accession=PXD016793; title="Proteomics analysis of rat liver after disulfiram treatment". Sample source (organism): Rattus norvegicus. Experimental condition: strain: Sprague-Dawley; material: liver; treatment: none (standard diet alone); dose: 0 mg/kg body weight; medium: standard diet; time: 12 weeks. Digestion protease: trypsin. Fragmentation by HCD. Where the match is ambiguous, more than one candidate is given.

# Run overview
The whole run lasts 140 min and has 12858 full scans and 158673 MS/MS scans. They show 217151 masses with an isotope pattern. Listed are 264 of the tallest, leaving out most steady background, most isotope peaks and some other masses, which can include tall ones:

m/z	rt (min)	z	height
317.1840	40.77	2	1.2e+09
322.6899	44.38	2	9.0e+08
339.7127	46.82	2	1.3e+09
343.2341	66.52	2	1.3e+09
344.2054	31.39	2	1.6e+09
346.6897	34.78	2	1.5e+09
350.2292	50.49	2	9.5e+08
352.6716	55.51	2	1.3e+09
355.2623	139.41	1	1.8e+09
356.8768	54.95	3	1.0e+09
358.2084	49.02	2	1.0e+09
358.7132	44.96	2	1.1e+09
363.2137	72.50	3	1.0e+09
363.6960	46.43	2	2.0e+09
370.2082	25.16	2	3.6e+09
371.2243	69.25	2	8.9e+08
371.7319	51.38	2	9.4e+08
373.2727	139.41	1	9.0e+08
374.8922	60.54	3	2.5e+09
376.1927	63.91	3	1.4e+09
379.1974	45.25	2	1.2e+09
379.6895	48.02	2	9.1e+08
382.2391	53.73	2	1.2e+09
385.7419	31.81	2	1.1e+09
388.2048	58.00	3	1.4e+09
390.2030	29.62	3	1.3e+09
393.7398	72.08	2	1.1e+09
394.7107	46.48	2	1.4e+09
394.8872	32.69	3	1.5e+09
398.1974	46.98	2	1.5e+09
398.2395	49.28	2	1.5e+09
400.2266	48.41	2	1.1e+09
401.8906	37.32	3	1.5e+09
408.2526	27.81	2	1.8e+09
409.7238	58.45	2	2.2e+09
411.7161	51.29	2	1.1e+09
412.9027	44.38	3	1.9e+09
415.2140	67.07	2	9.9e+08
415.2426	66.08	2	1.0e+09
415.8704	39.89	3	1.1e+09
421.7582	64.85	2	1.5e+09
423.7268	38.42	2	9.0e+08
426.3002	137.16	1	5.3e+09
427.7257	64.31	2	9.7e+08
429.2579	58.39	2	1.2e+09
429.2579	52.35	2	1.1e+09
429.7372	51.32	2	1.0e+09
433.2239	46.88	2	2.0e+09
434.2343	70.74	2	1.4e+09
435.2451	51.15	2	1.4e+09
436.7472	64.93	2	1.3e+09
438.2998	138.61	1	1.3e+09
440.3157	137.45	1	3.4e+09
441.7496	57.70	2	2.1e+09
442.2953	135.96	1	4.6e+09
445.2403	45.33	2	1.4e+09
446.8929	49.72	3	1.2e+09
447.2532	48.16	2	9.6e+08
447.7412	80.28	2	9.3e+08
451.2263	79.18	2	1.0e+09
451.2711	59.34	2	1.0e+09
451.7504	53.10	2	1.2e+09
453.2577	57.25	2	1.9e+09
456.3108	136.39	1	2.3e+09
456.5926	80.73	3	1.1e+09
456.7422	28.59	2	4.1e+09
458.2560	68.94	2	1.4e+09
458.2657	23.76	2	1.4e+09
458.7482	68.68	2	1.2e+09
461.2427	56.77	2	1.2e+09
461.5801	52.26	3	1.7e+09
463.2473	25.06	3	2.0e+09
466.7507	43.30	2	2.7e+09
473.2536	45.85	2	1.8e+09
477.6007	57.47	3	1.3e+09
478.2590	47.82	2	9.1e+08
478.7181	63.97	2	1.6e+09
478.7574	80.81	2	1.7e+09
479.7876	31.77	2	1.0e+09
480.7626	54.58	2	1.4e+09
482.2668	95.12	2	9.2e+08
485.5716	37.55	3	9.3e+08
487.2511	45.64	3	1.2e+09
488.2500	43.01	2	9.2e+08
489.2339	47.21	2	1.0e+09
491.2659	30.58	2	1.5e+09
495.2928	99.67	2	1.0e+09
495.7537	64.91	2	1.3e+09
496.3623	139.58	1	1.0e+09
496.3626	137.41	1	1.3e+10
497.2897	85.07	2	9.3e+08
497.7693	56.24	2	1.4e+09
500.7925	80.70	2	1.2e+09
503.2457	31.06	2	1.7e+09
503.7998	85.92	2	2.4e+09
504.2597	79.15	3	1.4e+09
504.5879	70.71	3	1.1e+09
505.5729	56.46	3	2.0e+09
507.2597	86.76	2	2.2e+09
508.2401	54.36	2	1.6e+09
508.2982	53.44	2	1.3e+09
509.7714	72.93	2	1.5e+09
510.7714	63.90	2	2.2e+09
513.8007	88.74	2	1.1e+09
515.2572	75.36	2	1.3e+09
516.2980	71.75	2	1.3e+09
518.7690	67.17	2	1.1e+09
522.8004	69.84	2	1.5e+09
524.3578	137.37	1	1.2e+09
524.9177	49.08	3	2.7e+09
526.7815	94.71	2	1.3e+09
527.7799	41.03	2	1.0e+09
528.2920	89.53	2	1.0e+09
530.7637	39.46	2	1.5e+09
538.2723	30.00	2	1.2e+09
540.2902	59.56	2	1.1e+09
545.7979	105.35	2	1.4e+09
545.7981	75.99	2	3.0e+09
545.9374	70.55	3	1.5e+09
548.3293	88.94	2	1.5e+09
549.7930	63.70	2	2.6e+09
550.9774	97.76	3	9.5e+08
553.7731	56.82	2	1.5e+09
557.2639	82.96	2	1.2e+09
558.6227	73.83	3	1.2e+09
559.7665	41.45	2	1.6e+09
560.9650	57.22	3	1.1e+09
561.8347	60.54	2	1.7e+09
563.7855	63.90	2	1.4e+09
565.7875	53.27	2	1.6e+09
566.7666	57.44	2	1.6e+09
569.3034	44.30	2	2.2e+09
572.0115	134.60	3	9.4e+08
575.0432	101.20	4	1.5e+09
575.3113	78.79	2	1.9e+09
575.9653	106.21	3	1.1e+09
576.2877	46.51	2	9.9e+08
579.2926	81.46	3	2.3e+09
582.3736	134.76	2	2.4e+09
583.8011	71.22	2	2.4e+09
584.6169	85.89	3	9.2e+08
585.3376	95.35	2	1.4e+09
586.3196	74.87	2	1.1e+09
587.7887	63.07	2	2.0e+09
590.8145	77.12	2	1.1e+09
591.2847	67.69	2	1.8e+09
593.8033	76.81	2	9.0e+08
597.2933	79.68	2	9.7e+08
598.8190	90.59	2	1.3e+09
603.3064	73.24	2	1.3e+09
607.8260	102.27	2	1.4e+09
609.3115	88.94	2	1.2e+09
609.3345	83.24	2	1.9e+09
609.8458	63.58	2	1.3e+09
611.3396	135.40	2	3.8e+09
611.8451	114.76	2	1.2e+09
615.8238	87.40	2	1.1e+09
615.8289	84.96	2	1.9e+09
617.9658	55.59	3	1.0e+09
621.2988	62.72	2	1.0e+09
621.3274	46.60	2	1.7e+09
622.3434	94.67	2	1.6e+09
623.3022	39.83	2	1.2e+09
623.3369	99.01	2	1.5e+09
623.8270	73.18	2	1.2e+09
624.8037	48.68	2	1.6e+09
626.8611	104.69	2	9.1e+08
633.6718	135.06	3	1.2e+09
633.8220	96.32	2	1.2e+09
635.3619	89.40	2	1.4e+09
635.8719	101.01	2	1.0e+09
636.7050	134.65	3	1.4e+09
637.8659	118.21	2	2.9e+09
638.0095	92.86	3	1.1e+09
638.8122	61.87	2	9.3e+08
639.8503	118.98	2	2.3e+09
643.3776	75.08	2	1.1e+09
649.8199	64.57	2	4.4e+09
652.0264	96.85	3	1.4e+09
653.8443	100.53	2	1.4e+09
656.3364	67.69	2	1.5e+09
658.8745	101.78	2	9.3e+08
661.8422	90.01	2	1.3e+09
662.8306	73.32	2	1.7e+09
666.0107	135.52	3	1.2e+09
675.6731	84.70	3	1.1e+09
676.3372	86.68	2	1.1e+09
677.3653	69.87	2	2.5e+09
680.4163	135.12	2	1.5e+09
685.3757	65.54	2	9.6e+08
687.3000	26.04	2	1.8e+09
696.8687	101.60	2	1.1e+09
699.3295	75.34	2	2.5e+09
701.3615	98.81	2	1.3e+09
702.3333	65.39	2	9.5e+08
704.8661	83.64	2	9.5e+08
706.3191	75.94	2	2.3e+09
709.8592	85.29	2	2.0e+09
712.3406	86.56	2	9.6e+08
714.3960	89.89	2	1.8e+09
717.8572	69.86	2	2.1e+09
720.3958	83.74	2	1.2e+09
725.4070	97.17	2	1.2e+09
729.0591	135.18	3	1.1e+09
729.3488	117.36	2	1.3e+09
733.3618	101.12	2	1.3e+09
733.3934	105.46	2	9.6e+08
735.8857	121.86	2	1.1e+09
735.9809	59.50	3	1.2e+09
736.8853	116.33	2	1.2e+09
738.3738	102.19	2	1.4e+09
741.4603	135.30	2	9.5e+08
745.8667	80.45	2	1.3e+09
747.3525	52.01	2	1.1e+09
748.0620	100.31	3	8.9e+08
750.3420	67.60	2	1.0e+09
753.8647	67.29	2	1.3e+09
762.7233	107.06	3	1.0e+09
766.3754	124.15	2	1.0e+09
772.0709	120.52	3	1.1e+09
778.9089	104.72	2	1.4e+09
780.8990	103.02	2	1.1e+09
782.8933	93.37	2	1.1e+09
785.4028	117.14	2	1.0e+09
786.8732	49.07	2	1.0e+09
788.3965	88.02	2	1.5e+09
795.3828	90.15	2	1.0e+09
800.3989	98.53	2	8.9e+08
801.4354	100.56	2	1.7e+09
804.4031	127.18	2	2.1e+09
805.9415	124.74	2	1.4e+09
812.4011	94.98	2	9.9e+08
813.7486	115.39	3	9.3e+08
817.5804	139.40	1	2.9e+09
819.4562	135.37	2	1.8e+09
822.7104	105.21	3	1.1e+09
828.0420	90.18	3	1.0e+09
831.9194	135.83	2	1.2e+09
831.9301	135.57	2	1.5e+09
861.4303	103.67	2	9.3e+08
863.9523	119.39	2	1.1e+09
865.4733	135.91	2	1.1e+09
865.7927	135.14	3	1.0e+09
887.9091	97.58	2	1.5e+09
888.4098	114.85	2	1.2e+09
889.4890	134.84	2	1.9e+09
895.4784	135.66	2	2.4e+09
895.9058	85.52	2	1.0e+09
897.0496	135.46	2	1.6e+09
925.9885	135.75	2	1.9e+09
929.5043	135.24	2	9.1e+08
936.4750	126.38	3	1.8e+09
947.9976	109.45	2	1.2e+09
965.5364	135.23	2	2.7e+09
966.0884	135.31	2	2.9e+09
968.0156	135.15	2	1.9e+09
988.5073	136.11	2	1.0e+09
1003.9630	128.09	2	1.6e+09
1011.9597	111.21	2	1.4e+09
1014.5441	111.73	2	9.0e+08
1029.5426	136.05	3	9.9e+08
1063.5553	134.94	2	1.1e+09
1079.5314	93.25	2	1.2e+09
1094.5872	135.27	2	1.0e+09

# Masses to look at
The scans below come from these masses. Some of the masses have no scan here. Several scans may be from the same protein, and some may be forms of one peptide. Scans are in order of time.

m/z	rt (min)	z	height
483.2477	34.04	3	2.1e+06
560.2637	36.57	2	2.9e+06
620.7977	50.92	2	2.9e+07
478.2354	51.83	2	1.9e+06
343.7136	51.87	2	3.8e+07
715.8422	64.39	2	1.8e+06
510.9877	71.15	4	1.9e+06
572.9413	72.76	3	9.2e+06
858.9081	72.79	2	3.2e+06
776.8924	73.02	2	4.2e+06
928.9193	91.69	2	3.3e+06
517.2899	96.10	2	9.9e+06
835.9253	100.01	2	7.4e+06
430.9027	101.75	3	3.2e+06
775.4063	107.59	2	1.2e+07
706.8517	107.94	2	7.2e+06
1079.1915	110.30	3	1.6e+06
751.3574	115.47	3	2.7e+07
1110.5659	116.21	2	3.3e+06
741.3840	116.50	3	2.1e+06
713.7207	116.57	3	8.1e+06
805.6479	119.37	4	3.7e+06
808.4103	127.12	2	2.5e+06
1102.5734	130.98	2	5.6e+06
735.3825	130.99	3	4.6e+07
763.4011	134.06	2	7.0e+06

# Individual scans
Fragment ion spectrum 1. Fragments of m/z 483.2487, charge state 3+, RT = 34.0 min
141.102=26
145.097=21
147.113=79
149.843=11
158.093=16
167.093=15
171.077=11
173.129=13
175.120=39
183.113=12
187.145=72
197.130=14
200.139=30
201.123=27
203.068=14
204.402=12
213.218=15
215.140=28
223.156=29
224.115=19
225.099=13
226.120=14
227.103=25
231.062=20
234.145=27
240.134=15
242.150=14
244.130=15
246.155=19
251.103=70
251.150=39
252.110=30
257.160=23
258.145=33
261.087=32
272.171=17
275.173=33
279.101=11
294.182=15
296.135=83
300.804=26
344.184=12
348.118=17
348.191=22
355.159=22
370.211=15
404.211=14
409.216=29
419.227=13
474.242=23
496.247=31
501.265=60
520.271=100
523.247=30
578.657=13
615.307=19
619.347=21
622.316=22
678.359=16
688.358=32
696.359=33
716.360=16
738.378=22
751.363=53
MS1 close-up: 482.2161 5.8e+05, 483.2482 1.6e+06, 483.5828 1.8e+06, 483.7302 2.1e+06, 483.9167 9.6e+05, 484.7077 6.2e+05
Match: TH(cam)LSLSHNPEQK
Match probability: 65%
Next best: (cam)-THLSLSHNPEQK (10%); something else (25%)
Explained peaks, taking the likeliest candidate:
- 147.113: y1
- 257.160: y2-18
- 258.145: y2-17
- 275.173: y2
- 296.135: b2
- 355.159: internal PEQ
- 404.211: y3
- 409.216: b3
- 474.242: b8^2
- 496.247: b4
- 501.265: y4
- 520.271: y9^2
- 615.307: y5
- 678.359: b6-18
- 696.359: b6

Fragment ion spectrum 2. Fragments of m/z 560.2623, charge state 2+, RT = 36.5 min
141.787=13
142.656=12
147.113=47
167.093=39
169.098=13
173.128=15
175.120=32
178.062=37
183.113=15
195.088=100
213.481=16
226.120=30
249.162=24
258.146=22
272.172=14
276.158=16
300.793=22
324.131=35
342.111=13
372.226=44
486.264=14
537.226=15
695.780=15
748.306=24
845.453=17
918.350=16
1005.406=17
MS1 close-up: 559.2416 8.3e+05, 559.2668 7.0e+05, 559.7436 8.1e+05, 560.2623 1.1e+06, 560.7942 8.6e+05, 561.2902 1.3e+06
Match: GHEFYNPQK
Match probability: 80%
Next best: something else (20%)
Explained peaks:
- 147.113: y1
- 167.093: a2
- 195.088: b2
- 226.120: internal PQ
- 258.146: y2-17
- 324.131: b3
- 372.226: y3
- 486.264: y4
- 748.306: b6

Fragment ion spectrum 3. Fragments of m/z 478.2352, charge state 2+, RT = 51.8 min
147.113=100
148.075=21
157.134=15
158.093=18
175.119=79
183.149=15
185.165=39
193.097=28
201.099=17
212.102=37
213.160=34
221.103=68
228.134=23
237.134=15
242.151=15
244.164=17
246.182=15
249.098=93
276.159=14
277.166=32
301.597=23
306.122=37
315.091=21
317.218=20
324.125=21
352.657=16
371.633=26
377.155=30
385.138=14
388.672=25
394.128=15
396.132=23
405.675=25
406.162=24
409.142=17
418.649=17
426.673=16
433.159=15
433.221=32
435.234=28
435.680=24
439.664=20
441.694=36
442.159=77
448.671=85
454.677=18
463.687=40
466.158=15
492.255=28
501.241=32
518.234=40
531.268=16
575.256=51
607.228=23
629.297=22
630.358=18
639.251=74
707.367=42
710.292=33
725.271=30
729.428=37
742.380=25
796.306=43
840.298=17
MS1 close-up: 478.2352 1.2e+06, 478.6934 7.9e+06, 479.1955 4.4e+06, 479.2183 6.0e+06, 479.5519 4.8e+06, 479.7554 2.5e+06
Match: (pyro)-EHGAFDAVK
Match probability: 35%
Next best: something else (65%)
Explained peaks:
- 147.113: y1
- 221.103: a2
- 246.182: y2
- 249.098: b2
- 306.122: b3
- 317.218: y3
- 377.155: b4
- 639.251: b6
- 707.367: y7
- 710.292: b7

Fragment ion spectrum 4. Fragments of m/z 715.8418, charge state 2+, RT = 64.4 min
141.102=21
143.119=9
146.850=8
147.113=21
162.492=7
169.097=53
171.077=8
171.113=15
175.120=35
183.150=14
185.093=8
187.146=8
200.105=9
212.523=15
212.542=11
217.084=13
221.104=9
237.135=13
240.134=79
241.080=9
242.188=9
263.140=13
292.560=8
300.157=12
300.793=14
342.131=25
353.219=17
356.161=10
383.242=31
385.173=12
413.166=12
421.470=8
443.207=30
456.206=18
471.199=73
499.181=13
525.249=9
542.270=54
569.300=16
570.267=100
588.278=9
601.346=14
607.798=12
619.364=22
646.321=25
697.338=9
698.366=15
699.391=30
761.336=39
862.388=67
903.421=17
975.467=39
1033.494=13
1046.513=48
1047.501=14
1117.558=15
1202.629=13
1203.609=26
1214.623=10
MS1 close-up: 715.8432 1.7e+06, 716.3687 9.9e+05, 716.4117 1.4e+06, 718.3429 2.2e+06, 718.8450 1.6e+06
Match: TDPAALTDDEINR
Match probability: 99%
Explained peaks:
- 175.120: y1
- 217.084: b2
- 240.134: internal PAA
- 353.219: internal PAAL
- 385.173: b4
- 456.206: b5
- 569.300: b6
- 607.798: y11^2
- 646.321: y5
- 761.336: y6
- 862.388: y7
- 975.467: y8
- 1046.513: y9
- 1117.558: y10
- 1214.623: y11

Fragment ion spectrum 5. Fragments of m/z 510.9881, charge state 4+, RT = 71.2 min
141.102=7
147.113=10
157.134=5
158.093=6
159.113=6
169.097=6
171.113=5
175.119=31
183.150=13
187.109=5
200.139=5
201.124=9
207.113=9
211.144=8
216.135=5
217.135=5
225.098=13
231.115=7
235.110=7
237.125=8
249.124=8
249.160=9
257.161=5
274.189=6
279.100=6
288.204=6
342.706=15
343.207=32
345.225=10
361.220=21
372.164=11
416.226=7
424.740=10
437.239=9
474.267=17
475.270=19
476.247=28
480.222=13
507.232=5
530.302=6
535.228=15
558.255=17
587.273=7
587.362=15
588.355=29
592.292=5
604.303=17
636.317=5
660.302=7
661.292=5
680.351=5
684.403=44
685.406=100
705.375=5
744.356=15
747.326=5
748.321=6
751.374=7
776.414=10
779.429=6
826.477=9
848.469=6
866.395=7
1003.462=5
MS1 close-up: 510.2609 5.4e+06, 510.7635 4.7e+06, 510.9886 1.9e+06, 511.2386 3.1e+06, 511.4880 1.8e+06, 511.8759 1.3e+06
Match: HSFYM(ox)LDKHDFQDSVR
Match probability: 99%
Explained peaks:
- 158.093: y1-17
- 175.119: y1
- 225.098: b2
- 257.161: y2-17
- 274.189: y2
- 343.207: y3-18
- 361.220: y3
- 372.164: b3
- 476.247: y4
- 507.232: a4
- 535.228: b4
- 587.273: y5-17
- 604.303: y5
- 751.374: y6
- 866.395: y7
- 1003.462: y8

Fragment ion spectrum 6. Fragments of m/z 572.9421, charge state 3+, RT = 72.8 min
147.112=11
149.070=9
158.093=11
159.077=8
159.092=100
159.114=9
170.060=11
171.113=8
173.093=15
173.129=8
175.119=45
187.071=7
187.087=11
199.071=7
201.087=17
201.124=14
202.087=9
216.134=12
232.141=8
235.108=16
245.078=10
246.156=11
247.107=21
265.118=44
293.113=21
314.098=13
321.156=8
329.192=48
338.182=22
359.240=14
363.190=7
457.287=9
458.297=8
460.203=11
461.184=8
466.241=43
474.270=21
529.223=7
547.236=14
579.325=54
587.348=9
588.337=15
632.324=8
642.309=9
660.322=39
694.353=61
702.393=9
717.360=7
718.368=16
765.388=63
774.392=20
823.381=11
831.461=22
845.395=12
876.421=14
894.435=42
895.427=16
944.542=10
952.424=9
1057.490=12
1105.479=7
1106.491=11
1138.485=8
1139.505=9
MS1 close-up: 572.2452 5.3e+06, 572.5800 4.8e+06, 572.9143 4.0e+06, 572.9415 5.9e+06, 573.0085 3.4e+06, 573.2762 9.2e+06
Match: SKEDSIYEADLQYR
Match probability: 99%
Explained peaks:
- 158.093: y1-17
- 159.077: internal AD-28
- 173.093: b3^2
- 173.129: internal SI-28
- 175.119: y1
- 187.071: internal AD
- 201.087: internal EA
- 201.124: internal SI
- 216.134: b2
- 245.078: internal ED
- 265.118: b5-18^2
- 293.113: internal YE
- 321.156: y2-17
- 338.182: y2
- 460.203: b4
- 466.241: y3
- 529.223: b5-18
- 547.236: b5
- 579.325: y4
- 632.324: a6
- 642.309: b6-18
- 660.322: b6
- 694.353: y5
- 765.388: y6
- 823.381: b7
- 876.421: y7-18
- 894.435: y7
- 952.424: b8
- 1057.490: y8
- 1138.485: b10

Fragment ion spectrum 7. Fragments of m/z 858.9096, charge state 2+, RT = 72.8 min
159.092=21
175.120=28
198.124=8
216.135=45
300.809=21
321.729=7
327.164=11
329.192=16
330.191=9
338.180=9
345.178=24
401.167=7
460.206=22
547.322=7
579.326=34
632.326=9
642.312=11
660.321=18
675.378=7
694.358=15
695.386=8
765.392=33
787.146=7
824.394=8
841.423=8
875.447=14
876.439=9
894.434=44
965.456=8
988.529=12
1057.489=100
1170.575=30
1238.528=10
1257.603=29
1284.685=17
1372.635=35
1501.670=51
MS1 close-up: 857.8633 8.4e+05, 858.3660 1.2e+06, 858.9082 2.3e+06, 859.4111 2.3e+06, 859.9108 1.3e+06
Same neutral mass as scan 6, in a different charge state and at about the same time. Shared peaks include scan 6's b6, y1, y2, y4, y5, y6, y7 and y8.
Match: SKEDSIYEADLQYR
Match probability: 99%
Explained peaks:
- 175.120: y1
- 198.124: b2-18
- 216.135: b2
- 327.164: b3-18
- 338.180: y2
- 345.178: b3
- 460.206: b4
- 579.326: y4
- 632.326: a6
- 642.312: b6-18
- 660.321: b6
- 694.358: y5
- 765.392: y6
- 894.434: y7
- 1057.489: y8
- 1170.575: y9
- 1257.603: y10
- 1372.635: y11
- 1501.670: y12

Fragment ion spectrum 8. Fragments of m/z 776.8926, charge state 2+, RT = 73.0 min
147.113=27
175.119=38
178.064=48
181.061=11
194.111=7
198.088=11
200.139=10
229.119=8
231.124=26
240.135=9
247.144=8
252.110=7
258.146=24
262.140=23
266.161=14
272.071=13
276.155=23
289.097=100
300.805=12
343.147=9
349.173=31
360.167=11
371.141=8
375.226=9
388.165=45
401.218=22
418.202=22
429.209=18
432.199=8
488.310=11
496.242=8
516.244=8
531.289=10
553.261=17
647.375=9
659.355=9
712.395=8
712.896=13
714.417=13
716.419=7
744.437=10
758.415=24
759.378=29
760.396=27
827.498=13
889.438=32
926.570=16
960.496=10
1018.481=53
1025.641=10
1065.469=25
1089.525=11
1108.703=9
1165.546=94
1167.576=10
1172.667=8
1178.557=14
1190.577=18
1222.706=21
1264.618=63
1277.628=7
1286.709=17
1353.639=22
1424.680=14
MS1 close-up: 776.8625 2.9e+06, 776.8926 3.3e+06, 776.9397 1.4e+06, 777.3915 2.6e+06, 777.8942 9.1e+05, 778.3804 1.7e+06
Match: KAYTEEDLDLVEK
Match probability: 99%
Explained peaks:
- 147.113: y1
- 200.139: b2
- 258.146: y2-18
- 276.155: y2
- 375.226: y3
- 488.310: y4
- 716.419: y6
- 960.496: y8
- 1065.469: b9
- 1089.525: y9
- 1178.557: b10
- 1190.577: y10
- 1277.628: b11
- 1353.639: y11
- 1424.680: y12

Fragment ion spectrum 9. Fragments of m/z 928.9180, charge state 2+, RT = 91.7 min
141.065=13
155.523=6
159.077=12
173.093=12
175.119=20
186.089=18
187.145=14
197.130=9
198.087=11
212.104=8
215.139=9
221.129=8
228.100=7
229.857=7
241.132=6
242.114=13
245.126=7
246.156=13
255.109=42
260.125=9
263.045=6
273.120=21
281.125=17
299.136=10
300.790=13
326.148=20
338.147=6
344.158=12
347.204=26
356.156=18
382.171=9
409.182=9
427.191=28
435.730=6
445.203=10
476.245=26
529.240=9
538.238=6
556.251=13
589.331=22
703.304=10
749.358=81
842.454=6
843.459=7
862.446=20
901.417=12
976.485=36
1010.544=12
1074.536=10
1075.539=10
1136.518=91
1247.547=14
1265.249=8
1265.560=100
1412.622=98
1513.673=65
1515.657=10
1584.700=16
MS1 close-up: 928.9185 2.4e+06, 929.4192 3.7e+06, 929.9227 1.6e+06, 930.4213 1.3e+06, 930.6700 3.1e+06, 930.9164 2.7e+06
Match: GGASATFEC(cam)NIC(cam)LETAR
Match probability: 99%
Explained peaks:
- 141.065: internal AS-18
- 159.077: internal AS
- 173.093: internal AT
- 175.119: y1
- 186.089: b3
- 242.114: internal SAT-18
- 245.126: a4
- 246.156: y2
- 255.109: b4-18
- 260.125: internal SAT
- 273.120: b4
- 326.148: b5-18
- 344.158: b5
- 347.204: y3
- 427.191: b6-18
- 445.203: b6
- 476.245: y4
- 589.331: y5
- 703.304: b8-18
- 749.358: y6
- 862.446: y7
- 976.485: y8
- 1136.518: y9
- 1247.547: y10-18
- 1265.560: y10
- 1412.622: y11
- 1513.673: y12
- 1584.700: y13

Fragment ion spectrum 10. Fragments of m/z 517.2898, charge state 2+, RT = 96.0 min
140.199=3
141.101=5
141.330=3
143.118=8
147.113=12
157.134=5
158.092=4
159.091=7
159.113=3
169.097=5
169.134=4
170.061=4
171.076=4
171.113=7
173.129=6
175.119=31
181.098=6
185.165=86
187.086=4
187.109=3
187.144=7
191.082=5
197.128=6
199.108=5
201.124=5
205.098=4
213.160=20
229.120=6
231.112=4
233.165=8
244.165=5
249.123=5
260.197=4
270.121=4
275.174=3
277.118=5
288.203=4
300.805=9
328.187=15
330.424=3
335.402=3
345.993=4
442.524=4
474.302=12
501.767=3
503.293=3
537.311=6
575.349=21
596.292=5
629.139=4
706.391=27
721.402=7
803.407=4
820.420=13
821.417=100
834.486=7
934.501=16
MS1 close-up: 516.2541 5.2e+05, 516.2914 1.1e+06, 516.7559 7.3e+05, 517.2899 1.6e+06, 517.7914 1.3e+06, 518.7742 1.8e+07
Match: VLDMTSVIR
Match probability: 99%
Explained peaks:
- 158.092: y1-17
- 159.113: internal SV-28
- 169.097: internal SV-18
- 175.119: y1
- 185.165: a2
- 187.109: internal SV
- 201.124: internal LD-28
- 213.160: b2
- 229.120: internal LD
- 288.203: y2
- 328.187: b3
- 474.302: y4
- 575.349: y5
- 706.391: y6
- 803.407: y7-18
- 821.417: y7
- 934.501: y8

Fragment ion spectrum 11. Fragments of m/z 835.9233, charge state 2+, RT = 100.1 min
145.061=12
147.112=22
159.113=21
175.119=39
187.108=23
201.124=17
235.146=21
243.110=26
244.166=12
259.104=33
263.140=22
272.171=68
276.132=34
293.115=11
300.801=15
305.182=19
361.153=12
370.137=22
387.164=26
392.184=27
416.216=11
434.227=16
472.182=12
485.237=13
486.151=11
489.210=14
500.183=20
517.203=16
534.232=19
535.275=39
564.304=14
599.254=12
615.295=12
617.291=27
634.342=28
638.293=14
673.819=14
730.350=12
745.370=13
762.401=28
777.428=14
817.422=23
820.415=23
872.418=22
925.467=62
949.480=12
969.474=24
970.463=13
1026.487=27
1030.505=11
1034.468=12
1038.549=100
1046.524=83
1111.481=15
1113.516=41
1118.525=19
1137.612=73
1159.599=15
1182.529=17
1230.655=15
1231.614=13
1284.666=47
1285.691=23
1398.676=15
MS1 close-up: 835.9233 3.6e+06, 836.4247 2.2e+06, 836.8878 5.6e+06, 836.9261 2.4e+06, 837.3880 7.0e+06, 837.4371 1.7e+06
Match: SGNQFVLYQVTEGTK
Match probability: 99%
Explained peaks:
- 145.061: b2
- 147.112: y1
- 259.104: b3
- 305.182: y3
- 370.137: b4-17
- 387.164: b4
- 416.216: y4-18
- 434.227: y4
- 517.203: b5-17
- 534.232: b5
- 535.275: y5
- 615.295: b6-18
- 634.342: y6
- 745.370: y7-17
- 762.401: y7
- 925.467: y8
- 1038.549: y9
- 1137.612: y10

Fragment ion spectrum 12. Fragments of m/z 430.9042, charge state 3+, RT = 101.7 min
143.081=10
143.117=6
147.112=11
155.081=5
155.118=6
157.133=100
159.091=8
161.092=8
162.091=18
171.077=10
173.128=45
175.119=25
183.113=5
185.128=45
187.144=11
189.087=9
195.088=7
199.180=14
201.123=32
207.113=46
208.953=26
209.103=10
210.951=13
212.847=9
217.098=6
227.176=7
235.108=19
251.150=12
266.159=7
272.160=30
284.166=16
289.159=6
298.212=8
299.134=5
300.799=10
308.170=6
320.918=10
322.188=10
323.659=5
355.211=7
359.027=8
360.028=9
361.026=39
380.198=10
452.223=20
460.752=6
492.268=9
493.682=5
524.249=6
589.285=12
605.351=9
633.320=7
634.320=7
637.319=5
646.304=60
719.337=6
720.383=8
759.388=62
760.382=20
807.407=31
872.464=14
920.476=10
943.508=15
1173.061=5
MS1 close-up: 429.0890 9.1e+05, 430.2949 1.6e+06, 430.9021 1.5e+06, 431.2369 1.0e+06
Match: FSIAILGHYNR
Match probability: 99%
Explained peaks:
- 175.119: y1
- 207.113: a2
- 217.098: b2-18
- 235.108: b2
- 272.160: internal SIA
- 289.159: y2
- 298.212: internal IAI
- 308.170: internal LGH
- 323.659: y5^2
- 380.198: y6^2
- 452.223: y3
- 589.285: y4
- 646.304: y5
- 759.388: y6
- 872.464: y7
- 943.508: y8

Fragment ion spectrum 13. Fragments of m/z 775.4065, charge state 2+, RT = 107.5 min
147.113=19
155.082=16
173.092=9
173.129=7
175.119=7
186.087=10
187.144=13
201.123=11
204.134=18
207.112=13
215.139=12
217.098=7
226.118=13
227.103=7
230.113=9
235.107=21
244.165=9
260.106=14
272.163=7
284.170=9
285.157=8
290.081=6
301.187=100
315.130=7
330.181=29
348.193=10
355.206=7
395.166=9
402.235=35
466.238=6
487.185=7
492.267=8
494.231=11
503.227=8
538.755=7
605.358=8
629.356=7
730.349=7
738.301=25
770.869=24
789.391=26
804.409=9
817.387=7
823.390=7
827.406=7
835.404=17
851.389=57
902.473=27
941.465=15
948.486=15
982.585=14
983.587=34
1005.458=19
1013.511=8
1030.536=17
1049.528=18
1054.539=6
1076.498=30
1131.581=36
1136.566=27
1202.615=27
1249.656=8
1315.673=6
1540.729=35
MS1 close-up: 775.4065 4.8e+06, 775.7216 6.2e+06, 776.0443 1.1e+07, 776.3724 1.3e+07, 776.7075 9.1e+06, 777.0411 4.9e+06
Match: FSIATQIC(cam)NITPGK
Match probability: 99%
Explained peaks:
- 147.113: y1
- 204.134: y2
- 207.112: a2
- 217.098: b2-18
- 235.107: b2
- 301.187: y3
- 330.181: b3-18
- 348.193: b3
- 402.235: y4
- 503.227: internal TQIC(cam)
- 629.356: y6
- 789.391: y7
- 902.473: y8
- 1013.511: y9-17
- 1030.536: y9
- 1131.581: y10
- 1202.615: y11

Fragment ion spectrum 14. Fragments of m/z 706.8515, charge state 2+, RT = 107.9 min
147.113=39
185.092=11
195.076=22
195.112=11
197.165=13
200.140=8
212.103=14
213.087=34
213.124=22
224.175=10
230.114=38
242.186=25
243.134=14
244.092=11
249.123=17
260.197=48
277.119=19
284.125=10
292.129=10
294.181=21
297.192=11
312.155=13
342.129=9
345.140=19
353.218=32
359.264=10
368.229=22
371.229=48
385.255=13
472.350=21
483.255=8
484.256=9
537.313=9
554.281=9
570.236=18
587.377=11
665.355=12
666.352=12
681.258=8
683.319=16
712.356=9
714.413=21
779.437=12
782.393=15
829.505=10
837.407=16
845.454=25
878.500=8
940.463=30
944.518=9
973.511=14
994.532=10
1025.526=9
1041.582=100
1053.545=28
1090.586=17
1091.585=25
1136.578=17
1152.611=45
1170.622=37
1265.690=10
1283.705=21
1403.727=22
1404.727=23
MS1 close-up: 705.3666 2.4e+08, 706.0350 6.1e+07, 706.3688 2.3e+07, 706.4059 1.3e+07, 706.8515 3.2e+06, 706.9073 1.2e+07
Match: FEYQMSLEPIR
Match probability: 90%
Explained peaks:
- 249.123: a2
- 277.119: b2
- 368.229: y3-17
- 385.255: y3
- 714.413: y6
- 845.454: y7
- 973.511: y8
- 1136.578: y9

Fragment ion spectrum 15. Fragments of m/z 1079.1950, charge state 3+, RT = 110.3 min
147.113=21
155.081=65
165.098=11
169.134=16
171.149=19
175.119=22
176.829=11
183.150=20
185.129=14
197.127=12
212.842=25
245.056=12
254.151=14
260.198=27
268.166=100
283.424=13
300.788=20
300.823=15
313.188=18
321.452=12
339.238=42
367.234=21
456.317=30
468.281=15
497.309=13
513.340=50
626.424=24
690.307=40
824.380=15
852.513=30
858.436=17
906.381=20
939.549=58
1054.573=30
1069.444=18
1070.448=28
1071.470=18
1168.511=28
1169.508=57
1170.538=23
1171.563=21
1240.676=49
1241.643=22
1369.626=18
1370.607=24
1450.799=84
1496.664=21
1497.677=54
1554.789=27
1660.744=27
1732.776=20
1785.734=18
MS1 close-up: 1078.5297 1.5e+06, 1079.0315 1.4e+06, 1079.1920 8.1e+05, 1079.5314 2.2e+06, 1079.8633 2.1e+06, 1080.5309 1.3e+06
Match: GPIVTNEYHC(cam)LGC(cam)M(ox)HPISVDSPELGPVLK
Match probability: 99%
Explained peaks:
- 147.113: y1
- 155.081: b2
- 169.134: internal PV-28
- 197.127: internal PV
- 254.151: internal GPV
- 260.198: y2
- 268.166: b3
- 339.238: a4
- 367.234: b4
- 456.317: y4
- 468.281: b5
- 513.340: y5
- 626.424: y6
- 852.513: y8
- 939.549: y9
- 1054.573: y10
- 1240.676: y12
- 1450.799: y14
- 1785.734: b15
Probably co-isolated: LAIQAYGASIVYSEPSDESR, 2+, precursor 1078.53. Ions: y1 175.119, b2 185.129, b5 497.309, y6 690.307, y8 906.381, y9 1069.444, y10 1168.511

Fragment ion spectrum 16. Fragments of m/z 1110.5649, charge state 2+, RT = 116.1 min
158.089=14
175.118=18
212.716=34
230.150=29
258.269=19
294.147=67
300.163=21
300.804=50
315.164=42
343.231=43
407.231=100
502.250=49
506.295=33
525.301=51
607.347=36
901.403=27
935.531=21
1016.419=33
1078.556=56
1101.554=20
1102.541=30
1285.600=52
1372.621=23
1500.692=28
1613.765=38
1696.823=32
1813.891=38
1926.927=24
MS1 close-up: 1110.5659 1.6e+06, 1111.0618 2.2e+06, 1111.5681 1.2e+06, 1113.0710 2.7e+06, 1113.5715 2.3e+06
Match: KGEPISC(cam)EDLGVSGALTVLM(ox)K
Match probability: 99%
Explained peaks:
- 230.150: y2-64
- 294.147: y2
- 315.164: b3
- 343.231: y3-64
- 407.231: y3
- 506.295: y4
- 525.301: b5
- 607.347: y5
- 901.403: b8
- 935.531: y9
- 1016.419: b9
- 1078.556: precursor-64^2
- 1101.554: precursor-18^2
- 1285.600: b12
- 1372.621: b13
- 1500.692: b15
- 1613.765: b16
- 1696.823: b17-18
- 1813.891: b18

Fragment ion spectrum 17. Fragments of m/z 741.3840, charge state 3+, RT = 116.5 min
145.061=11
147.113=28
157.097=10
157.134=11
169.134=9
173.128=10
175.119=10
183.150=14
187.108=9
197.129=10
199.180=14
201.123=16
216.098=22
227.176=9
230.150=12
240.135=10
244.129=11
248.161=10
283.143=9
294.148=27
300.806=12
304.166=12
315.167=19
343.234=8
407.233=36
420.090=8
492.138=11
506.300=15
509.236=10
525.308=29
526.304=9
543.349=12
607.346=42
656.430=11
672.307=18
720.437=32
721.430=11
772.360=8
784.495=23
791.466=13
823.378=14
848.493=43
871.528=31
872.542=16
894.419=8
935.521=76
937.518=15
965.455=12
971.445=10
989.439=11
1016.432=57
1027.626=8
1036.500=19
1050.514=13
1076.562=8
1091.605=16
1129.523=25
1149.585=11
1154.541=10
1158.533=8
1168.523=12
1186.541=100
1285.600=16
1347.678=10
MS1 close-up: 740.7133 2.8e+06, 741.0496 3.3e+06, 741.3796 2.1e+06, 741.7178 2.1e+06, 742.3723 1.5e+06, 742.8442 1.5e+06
Match: KGEPISC(cam)EDLGVSGALTVLM(ox)K as its M+2 isotope
Match probability: 99%
Explained peaks:
- 145.061: internal SG
- 147.113: y1
- 157.097: internal GV
- 173.128: internal IS-28
- 187.108: internal VS
- 201.123: internal IS
- 216.098: internal SGA
- 230.150: y2-64
- 244.129: internal GVS
- 294.148: y2
- 315.167: b3
- 343.234: y3-64
- 407.233: y3
- 492.138: internal SC(cam)ED
- 506.300: y4
- 525.308: b5
- 543.349: y5-64
- 607.346: y5
- 656.430: y6-64
- 720.437: y6
- 772.360: b7
- 784.495: y8-64
- 791.466: y7
- 848.493: y8
- 871.528: y9-64
- 935.521: y9
- 1016.432: b9
- 1091.605: y11
- 1129.523: b10
- 1168.523: b11-18
- 1186.541: b11
- 1285.600: b12

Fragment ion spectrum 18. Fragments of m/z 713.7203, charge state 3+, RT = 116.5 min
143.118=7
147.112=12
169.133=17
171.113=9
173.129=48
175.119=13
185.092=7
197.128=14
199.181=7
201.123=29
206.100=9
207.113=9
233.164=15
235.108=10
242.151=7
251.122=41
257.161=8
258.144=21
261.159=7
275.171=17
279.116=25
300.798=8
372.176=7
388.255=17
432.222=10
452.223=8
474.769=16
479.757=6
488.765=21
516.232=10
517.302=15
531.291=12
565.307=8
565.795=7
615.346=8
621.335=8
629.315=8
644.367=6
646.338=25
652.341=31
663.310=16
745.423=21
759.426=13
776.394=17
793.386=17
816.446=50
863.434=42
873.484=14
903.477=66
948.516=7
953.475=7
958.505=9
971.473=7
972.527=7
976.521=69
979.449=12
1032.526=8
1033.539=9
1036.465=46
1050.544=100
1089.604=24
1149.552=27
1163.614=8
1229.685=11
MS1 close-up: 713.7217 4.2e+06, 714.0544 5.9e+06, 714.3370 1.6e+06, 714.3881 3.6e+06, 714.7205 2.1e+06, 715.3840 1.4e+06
Match: TVVQHSPNLIFSGIEEIQK
Match probability: 99%
Explained peaks:
- 143.118: internal GI-28
- 147.112: y1
- 171.113: internal GI
- 173.129: a2
- 185.092: internal SP
- 201.123: b2
- 207.113: internal FS-28
- 233.164: internal IF-28
- 235.108: internal FS
- 242.151: internal IQ
- 257.161: y2-18
- 258.144: y2-17
- 261.159: internal IF
- 275.171: y2
- 372.176: internal IEE
- 388.255: y3
- 432.222: b8^2
- 452.223: internal VQHS
- 479.757: b9-18^2
- 488.765: b9^2
- 517.302: y4
- 565.307: b5
- 629.315: y5-17
- 646.338: y5
- 652.341: b6
- 759.426: y6
- 816.446: y7
- 863.434: b8
- 903.477: y8
- 958.505: b9-18
- 976.521: b9
- 1032.526: y9-18
- 1050.544: y9
- 1089.604: b10

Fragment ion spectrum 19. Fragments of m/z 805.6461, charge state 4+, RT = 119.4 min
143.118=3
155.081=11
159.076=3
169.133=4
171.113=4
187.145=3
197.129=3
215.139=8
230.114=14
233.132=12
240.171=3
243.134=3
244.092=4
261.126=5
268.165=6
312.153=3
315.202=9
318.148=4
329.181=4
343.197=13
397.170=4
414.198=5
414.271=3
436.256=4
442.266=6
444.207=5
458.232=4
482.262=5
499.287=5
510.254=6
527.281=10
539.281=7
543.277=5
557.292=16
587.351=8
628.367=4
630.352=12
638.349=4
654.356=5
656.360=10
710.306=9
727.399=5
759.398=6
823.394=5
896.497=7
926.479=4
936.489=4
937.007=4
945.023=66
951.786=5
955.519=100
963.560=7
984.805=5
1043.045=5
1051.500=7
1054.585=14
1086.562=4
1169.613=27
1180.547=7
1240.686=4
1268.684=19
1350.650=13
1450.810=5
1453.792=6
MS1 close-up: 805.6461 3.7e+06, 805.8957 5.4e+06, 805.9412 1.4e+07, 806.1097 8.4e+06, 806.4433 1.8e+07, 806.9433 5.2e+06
Compared with scan 15, this peptide measures about 16.01 Da lighter. The peaks in common include scan 15's b2, b3, y10, y12 and y14.
Match: GPIVTNEYHC(cam)LGC(cam)MHPISVDSPELGPVLK
Match probability: 60%
Next best: something else (40%)
Explained peaks:
- 155.081: b2
- 240.171: a3
- 268.165: b3
- 951.786: y25^3
- 984.805: y26^3
- 1054.585: y10
- 1240.686: y12
- 1450.810: y14

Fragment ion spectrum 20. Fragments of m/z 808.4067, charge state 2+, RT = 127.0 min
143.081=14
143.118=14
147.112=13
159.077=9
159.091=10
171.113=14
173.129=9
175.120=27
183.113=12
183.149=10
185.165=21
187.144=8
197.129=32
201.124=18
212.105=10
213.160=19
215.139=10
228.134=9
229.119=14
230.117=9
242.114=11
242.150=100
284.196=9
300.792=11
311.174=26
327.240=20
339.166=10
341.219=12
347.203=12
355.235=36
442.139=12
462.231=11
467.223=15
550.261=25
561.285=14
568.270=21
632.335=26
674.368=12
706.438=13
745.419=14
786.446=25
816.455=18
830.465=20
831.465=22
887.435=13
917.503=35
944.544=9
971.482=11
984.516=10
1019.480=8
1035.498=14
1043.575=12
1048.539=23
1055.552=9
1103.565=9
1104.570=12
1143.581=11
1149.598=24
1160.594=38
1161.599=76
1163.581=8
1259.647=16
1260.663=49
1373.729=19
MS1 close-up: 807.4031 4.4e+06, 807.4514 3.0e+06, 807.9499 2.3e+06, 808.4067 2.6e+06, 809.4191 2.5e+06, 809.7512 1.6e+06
Match: (pyro)-QGGLQTMTALGIDTAR
Match probability: 99%
Explained peaks:
- 175.120: y1
- 228.134: internal GGL
- 242.150: internal ALG
- 284.196: internal LGI
- 339.166: b4
- 347.203: y3
- 355.235: internal ALGI
- 462.231: y4
- 467.223: b5
- 550.261: b6-18
- 568.270: b6
- 632.335: y6
- 745.419: y7
- 816.455: y8
- 917.503: y9
- 1048.539: y10
- 1149.598: y11
- 1259.647: y12-18

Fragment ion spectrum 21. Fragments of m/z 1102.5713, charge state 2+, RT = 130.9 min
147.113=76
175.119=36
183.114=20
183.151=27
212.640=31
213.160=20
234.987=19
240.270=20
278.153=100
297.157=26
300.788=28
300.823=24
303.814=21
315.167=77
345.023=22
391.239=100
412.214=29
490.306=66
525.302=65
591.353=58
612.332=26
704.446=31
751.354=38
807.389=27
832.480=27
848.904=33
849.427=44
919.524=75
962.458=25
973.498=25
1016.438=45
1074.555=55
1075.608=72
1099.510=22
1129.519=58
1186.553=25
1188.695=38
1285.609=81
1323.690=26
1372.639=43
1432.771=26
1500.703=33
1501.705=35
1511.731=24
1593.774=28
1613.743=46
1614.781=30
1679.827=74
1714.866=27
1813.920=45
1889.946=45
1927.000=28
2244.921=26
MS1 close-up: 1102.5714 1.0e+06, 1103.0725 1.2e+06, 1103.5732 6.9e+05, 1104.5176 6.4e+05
Against scan 16, this peptide measures about 15.99 Da lighter. The peaks in common include that scan's b3, b5, b9, b12, b13, b15 and b18. Shifted by that mass: scan 16's y2 to 278.153, y3 to 391.239, y4 to 490.306, y5 to 591.353, y9 to 919.524.
Match: KGEPISC(cam)EDLGVSGALTVLMK
Match probability: 99%
Explained peaks:
- 147.113: y1
- 213.160: internal VL
- 278.153: y2
- 297.157: b3-18
- 315.167: b3
- 391.239: y3
- 412.214: b4
- 490.306: y4
- 525.302: b5
- 591.353: y5
- 612.332: b6
- 704.446: y6
- 807.389: b16^2
- 832.480: y8
- 848.904: b17-18^2
- 919.524: y9
- 1016.438: b9
- 1075.608: y11
- 1129.519: b10
- 1186.553: b11
- 1188.695: y12
- 1285.609: b12
- 1372.639: b13
- 1432.771: y14
- 1500.703: b15
- 1501.705: b15 isotope
- 1679.827: y16
- 1813.920: b18
- 1889.946: y18
- 1927.000: b19

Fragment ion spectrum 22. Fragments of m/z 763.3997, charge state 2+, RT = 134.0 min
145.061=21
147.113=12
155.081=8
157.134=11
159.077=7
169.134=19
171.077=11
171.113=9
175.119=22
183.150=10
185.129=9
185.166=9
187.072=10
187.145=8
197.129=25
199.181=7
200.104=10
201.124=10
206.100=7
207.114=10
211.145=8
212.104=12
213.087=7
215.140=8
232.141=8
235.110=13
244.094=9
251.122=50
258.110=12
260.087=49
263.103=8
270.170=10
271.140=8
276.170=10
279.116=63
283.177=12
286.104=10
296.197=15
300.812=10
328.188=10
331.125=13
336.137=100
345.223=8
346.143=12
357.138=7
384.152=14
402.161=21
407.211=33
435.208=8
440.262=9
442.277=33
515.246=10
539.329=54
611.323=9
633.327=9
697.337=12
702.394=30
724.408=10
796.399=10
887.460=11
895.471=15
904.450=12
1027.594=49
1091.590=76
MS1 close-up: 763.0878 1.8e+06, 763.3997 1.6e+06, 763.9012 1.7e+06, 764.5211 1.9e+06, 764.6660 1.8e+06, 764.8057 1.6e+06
Match: MFGVPVVVAM(ox)NAFK
Match probability: 99%
Explained peaks:
- 147.113: y1
- 251.122: a2
- 276.170: y2-18
- 279.116: b2
- 296.197: internal VPV
- 336.137: b3
- 407.211: a4
- 435.208: b4
- 697.337: y6
- 796.399: y7
- 895.471: y8
- 1027.594: y10-64
- 1091.590: y10

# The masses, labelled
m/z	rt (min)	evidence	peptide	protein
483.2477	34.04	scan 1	TH(cam)LSLSHNPEQK (uncertain)	Mthfd1, if the peptide is right
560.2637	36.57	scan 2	GHEFYNPQK (uncertain)	Rae1, if the peptide is right
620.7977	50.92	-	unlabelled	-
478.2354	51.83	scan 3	(pyro)-EHGAFDAVK (only a guess)	Mthfd1, if the peptide is right
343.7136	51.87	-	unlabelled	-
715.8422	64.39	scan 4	TDPAALTDDEINR	Mthfd1
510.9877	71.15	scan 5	HSFYM(ox)LDKHDFQDSVR	Itga1
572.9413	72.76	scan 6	SKEDSIYEADLQYR	Itga1
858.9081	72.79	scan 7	SKEDSIYEADLQYR	Itga1
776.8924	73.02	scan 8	KAYTEEDLDLVEK	Mthfd1
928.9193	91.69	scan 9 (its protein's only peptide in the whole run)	GGASATFEC(cam)NIC(cam)LETAR	Rnf5 (rests on one peptide)
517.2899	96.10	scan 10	VLDMTSVIR	Kng1
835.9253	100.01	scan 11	SGNQFVLYQVTEGTK	Kng1
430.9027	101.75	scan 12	FSIAILGHYNR	Itga1
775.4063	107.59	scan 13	FSIATQIC(cam)NITPGK	Kng1
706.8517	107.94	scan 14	FEYQMSLEPIR	Itga1
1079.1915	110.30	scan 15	GPIVTNEYHC(cam)LGC(cam)M(ox)HPISVDSPELGPVLK	Kng1
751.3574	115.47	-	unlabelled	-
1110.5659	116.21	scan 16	KGEPISC(cam)EDLGVSGALTVLM(ox)K	Mthfd1
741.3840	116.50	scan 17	KGEPISC(cam)EDLGVSGALTVLM(ox)K as its M+2 isotope	Mthfd1
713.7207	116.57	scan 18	TVVQHSPNLIFSGIEEIQK	Itga1
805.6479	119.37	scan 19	GPIVTNEYHC(cam)LGC(cam)MHPISVDSPELGPVLK (uncertain)	Kng1, if the peptide is right
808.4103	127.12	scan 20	(pyro)-QGGLQTMTALGIDTAR	Itga1
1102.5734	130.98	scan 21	KGEPISC(cam)EDLGVSGALTVLMK	Mthfd1
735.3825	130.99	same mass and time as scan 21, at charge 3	KGEPISC(cam)EDLGVSGALTVLMK	Mthfd1
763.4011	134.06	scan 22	MFGVPVVVAM(ox)NAFK	Mthfd1

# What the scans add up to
- Scans 4, 8, 16, 17, 21 and 22: 4 peptides of C-1-tetrahydrofolate synthase, cytoplasmic (Mthfd1, P27653). These scans cover residues 505-517, 596-616, 721-733 and 747-760 of its 935 residues. Scans 1 and 3 may belong here too.
- Scans 5, 6, 7, 12, 14, 18 and 20: 6 peptides of Integrin alpha-1 (Itga1, P18614). These scans cover residues 243-258, 305-315, 535-545, 709-722, 758-773 and 856-874 of its 1180 residues.
- Scans 10, 11, 13 and 15: 4 peptides of Kininogen-1 (Kng1, P08934). These scans cover residues 50-64, 119-161 and 372-380 of its 639 residues. Scan 19 may belong here too.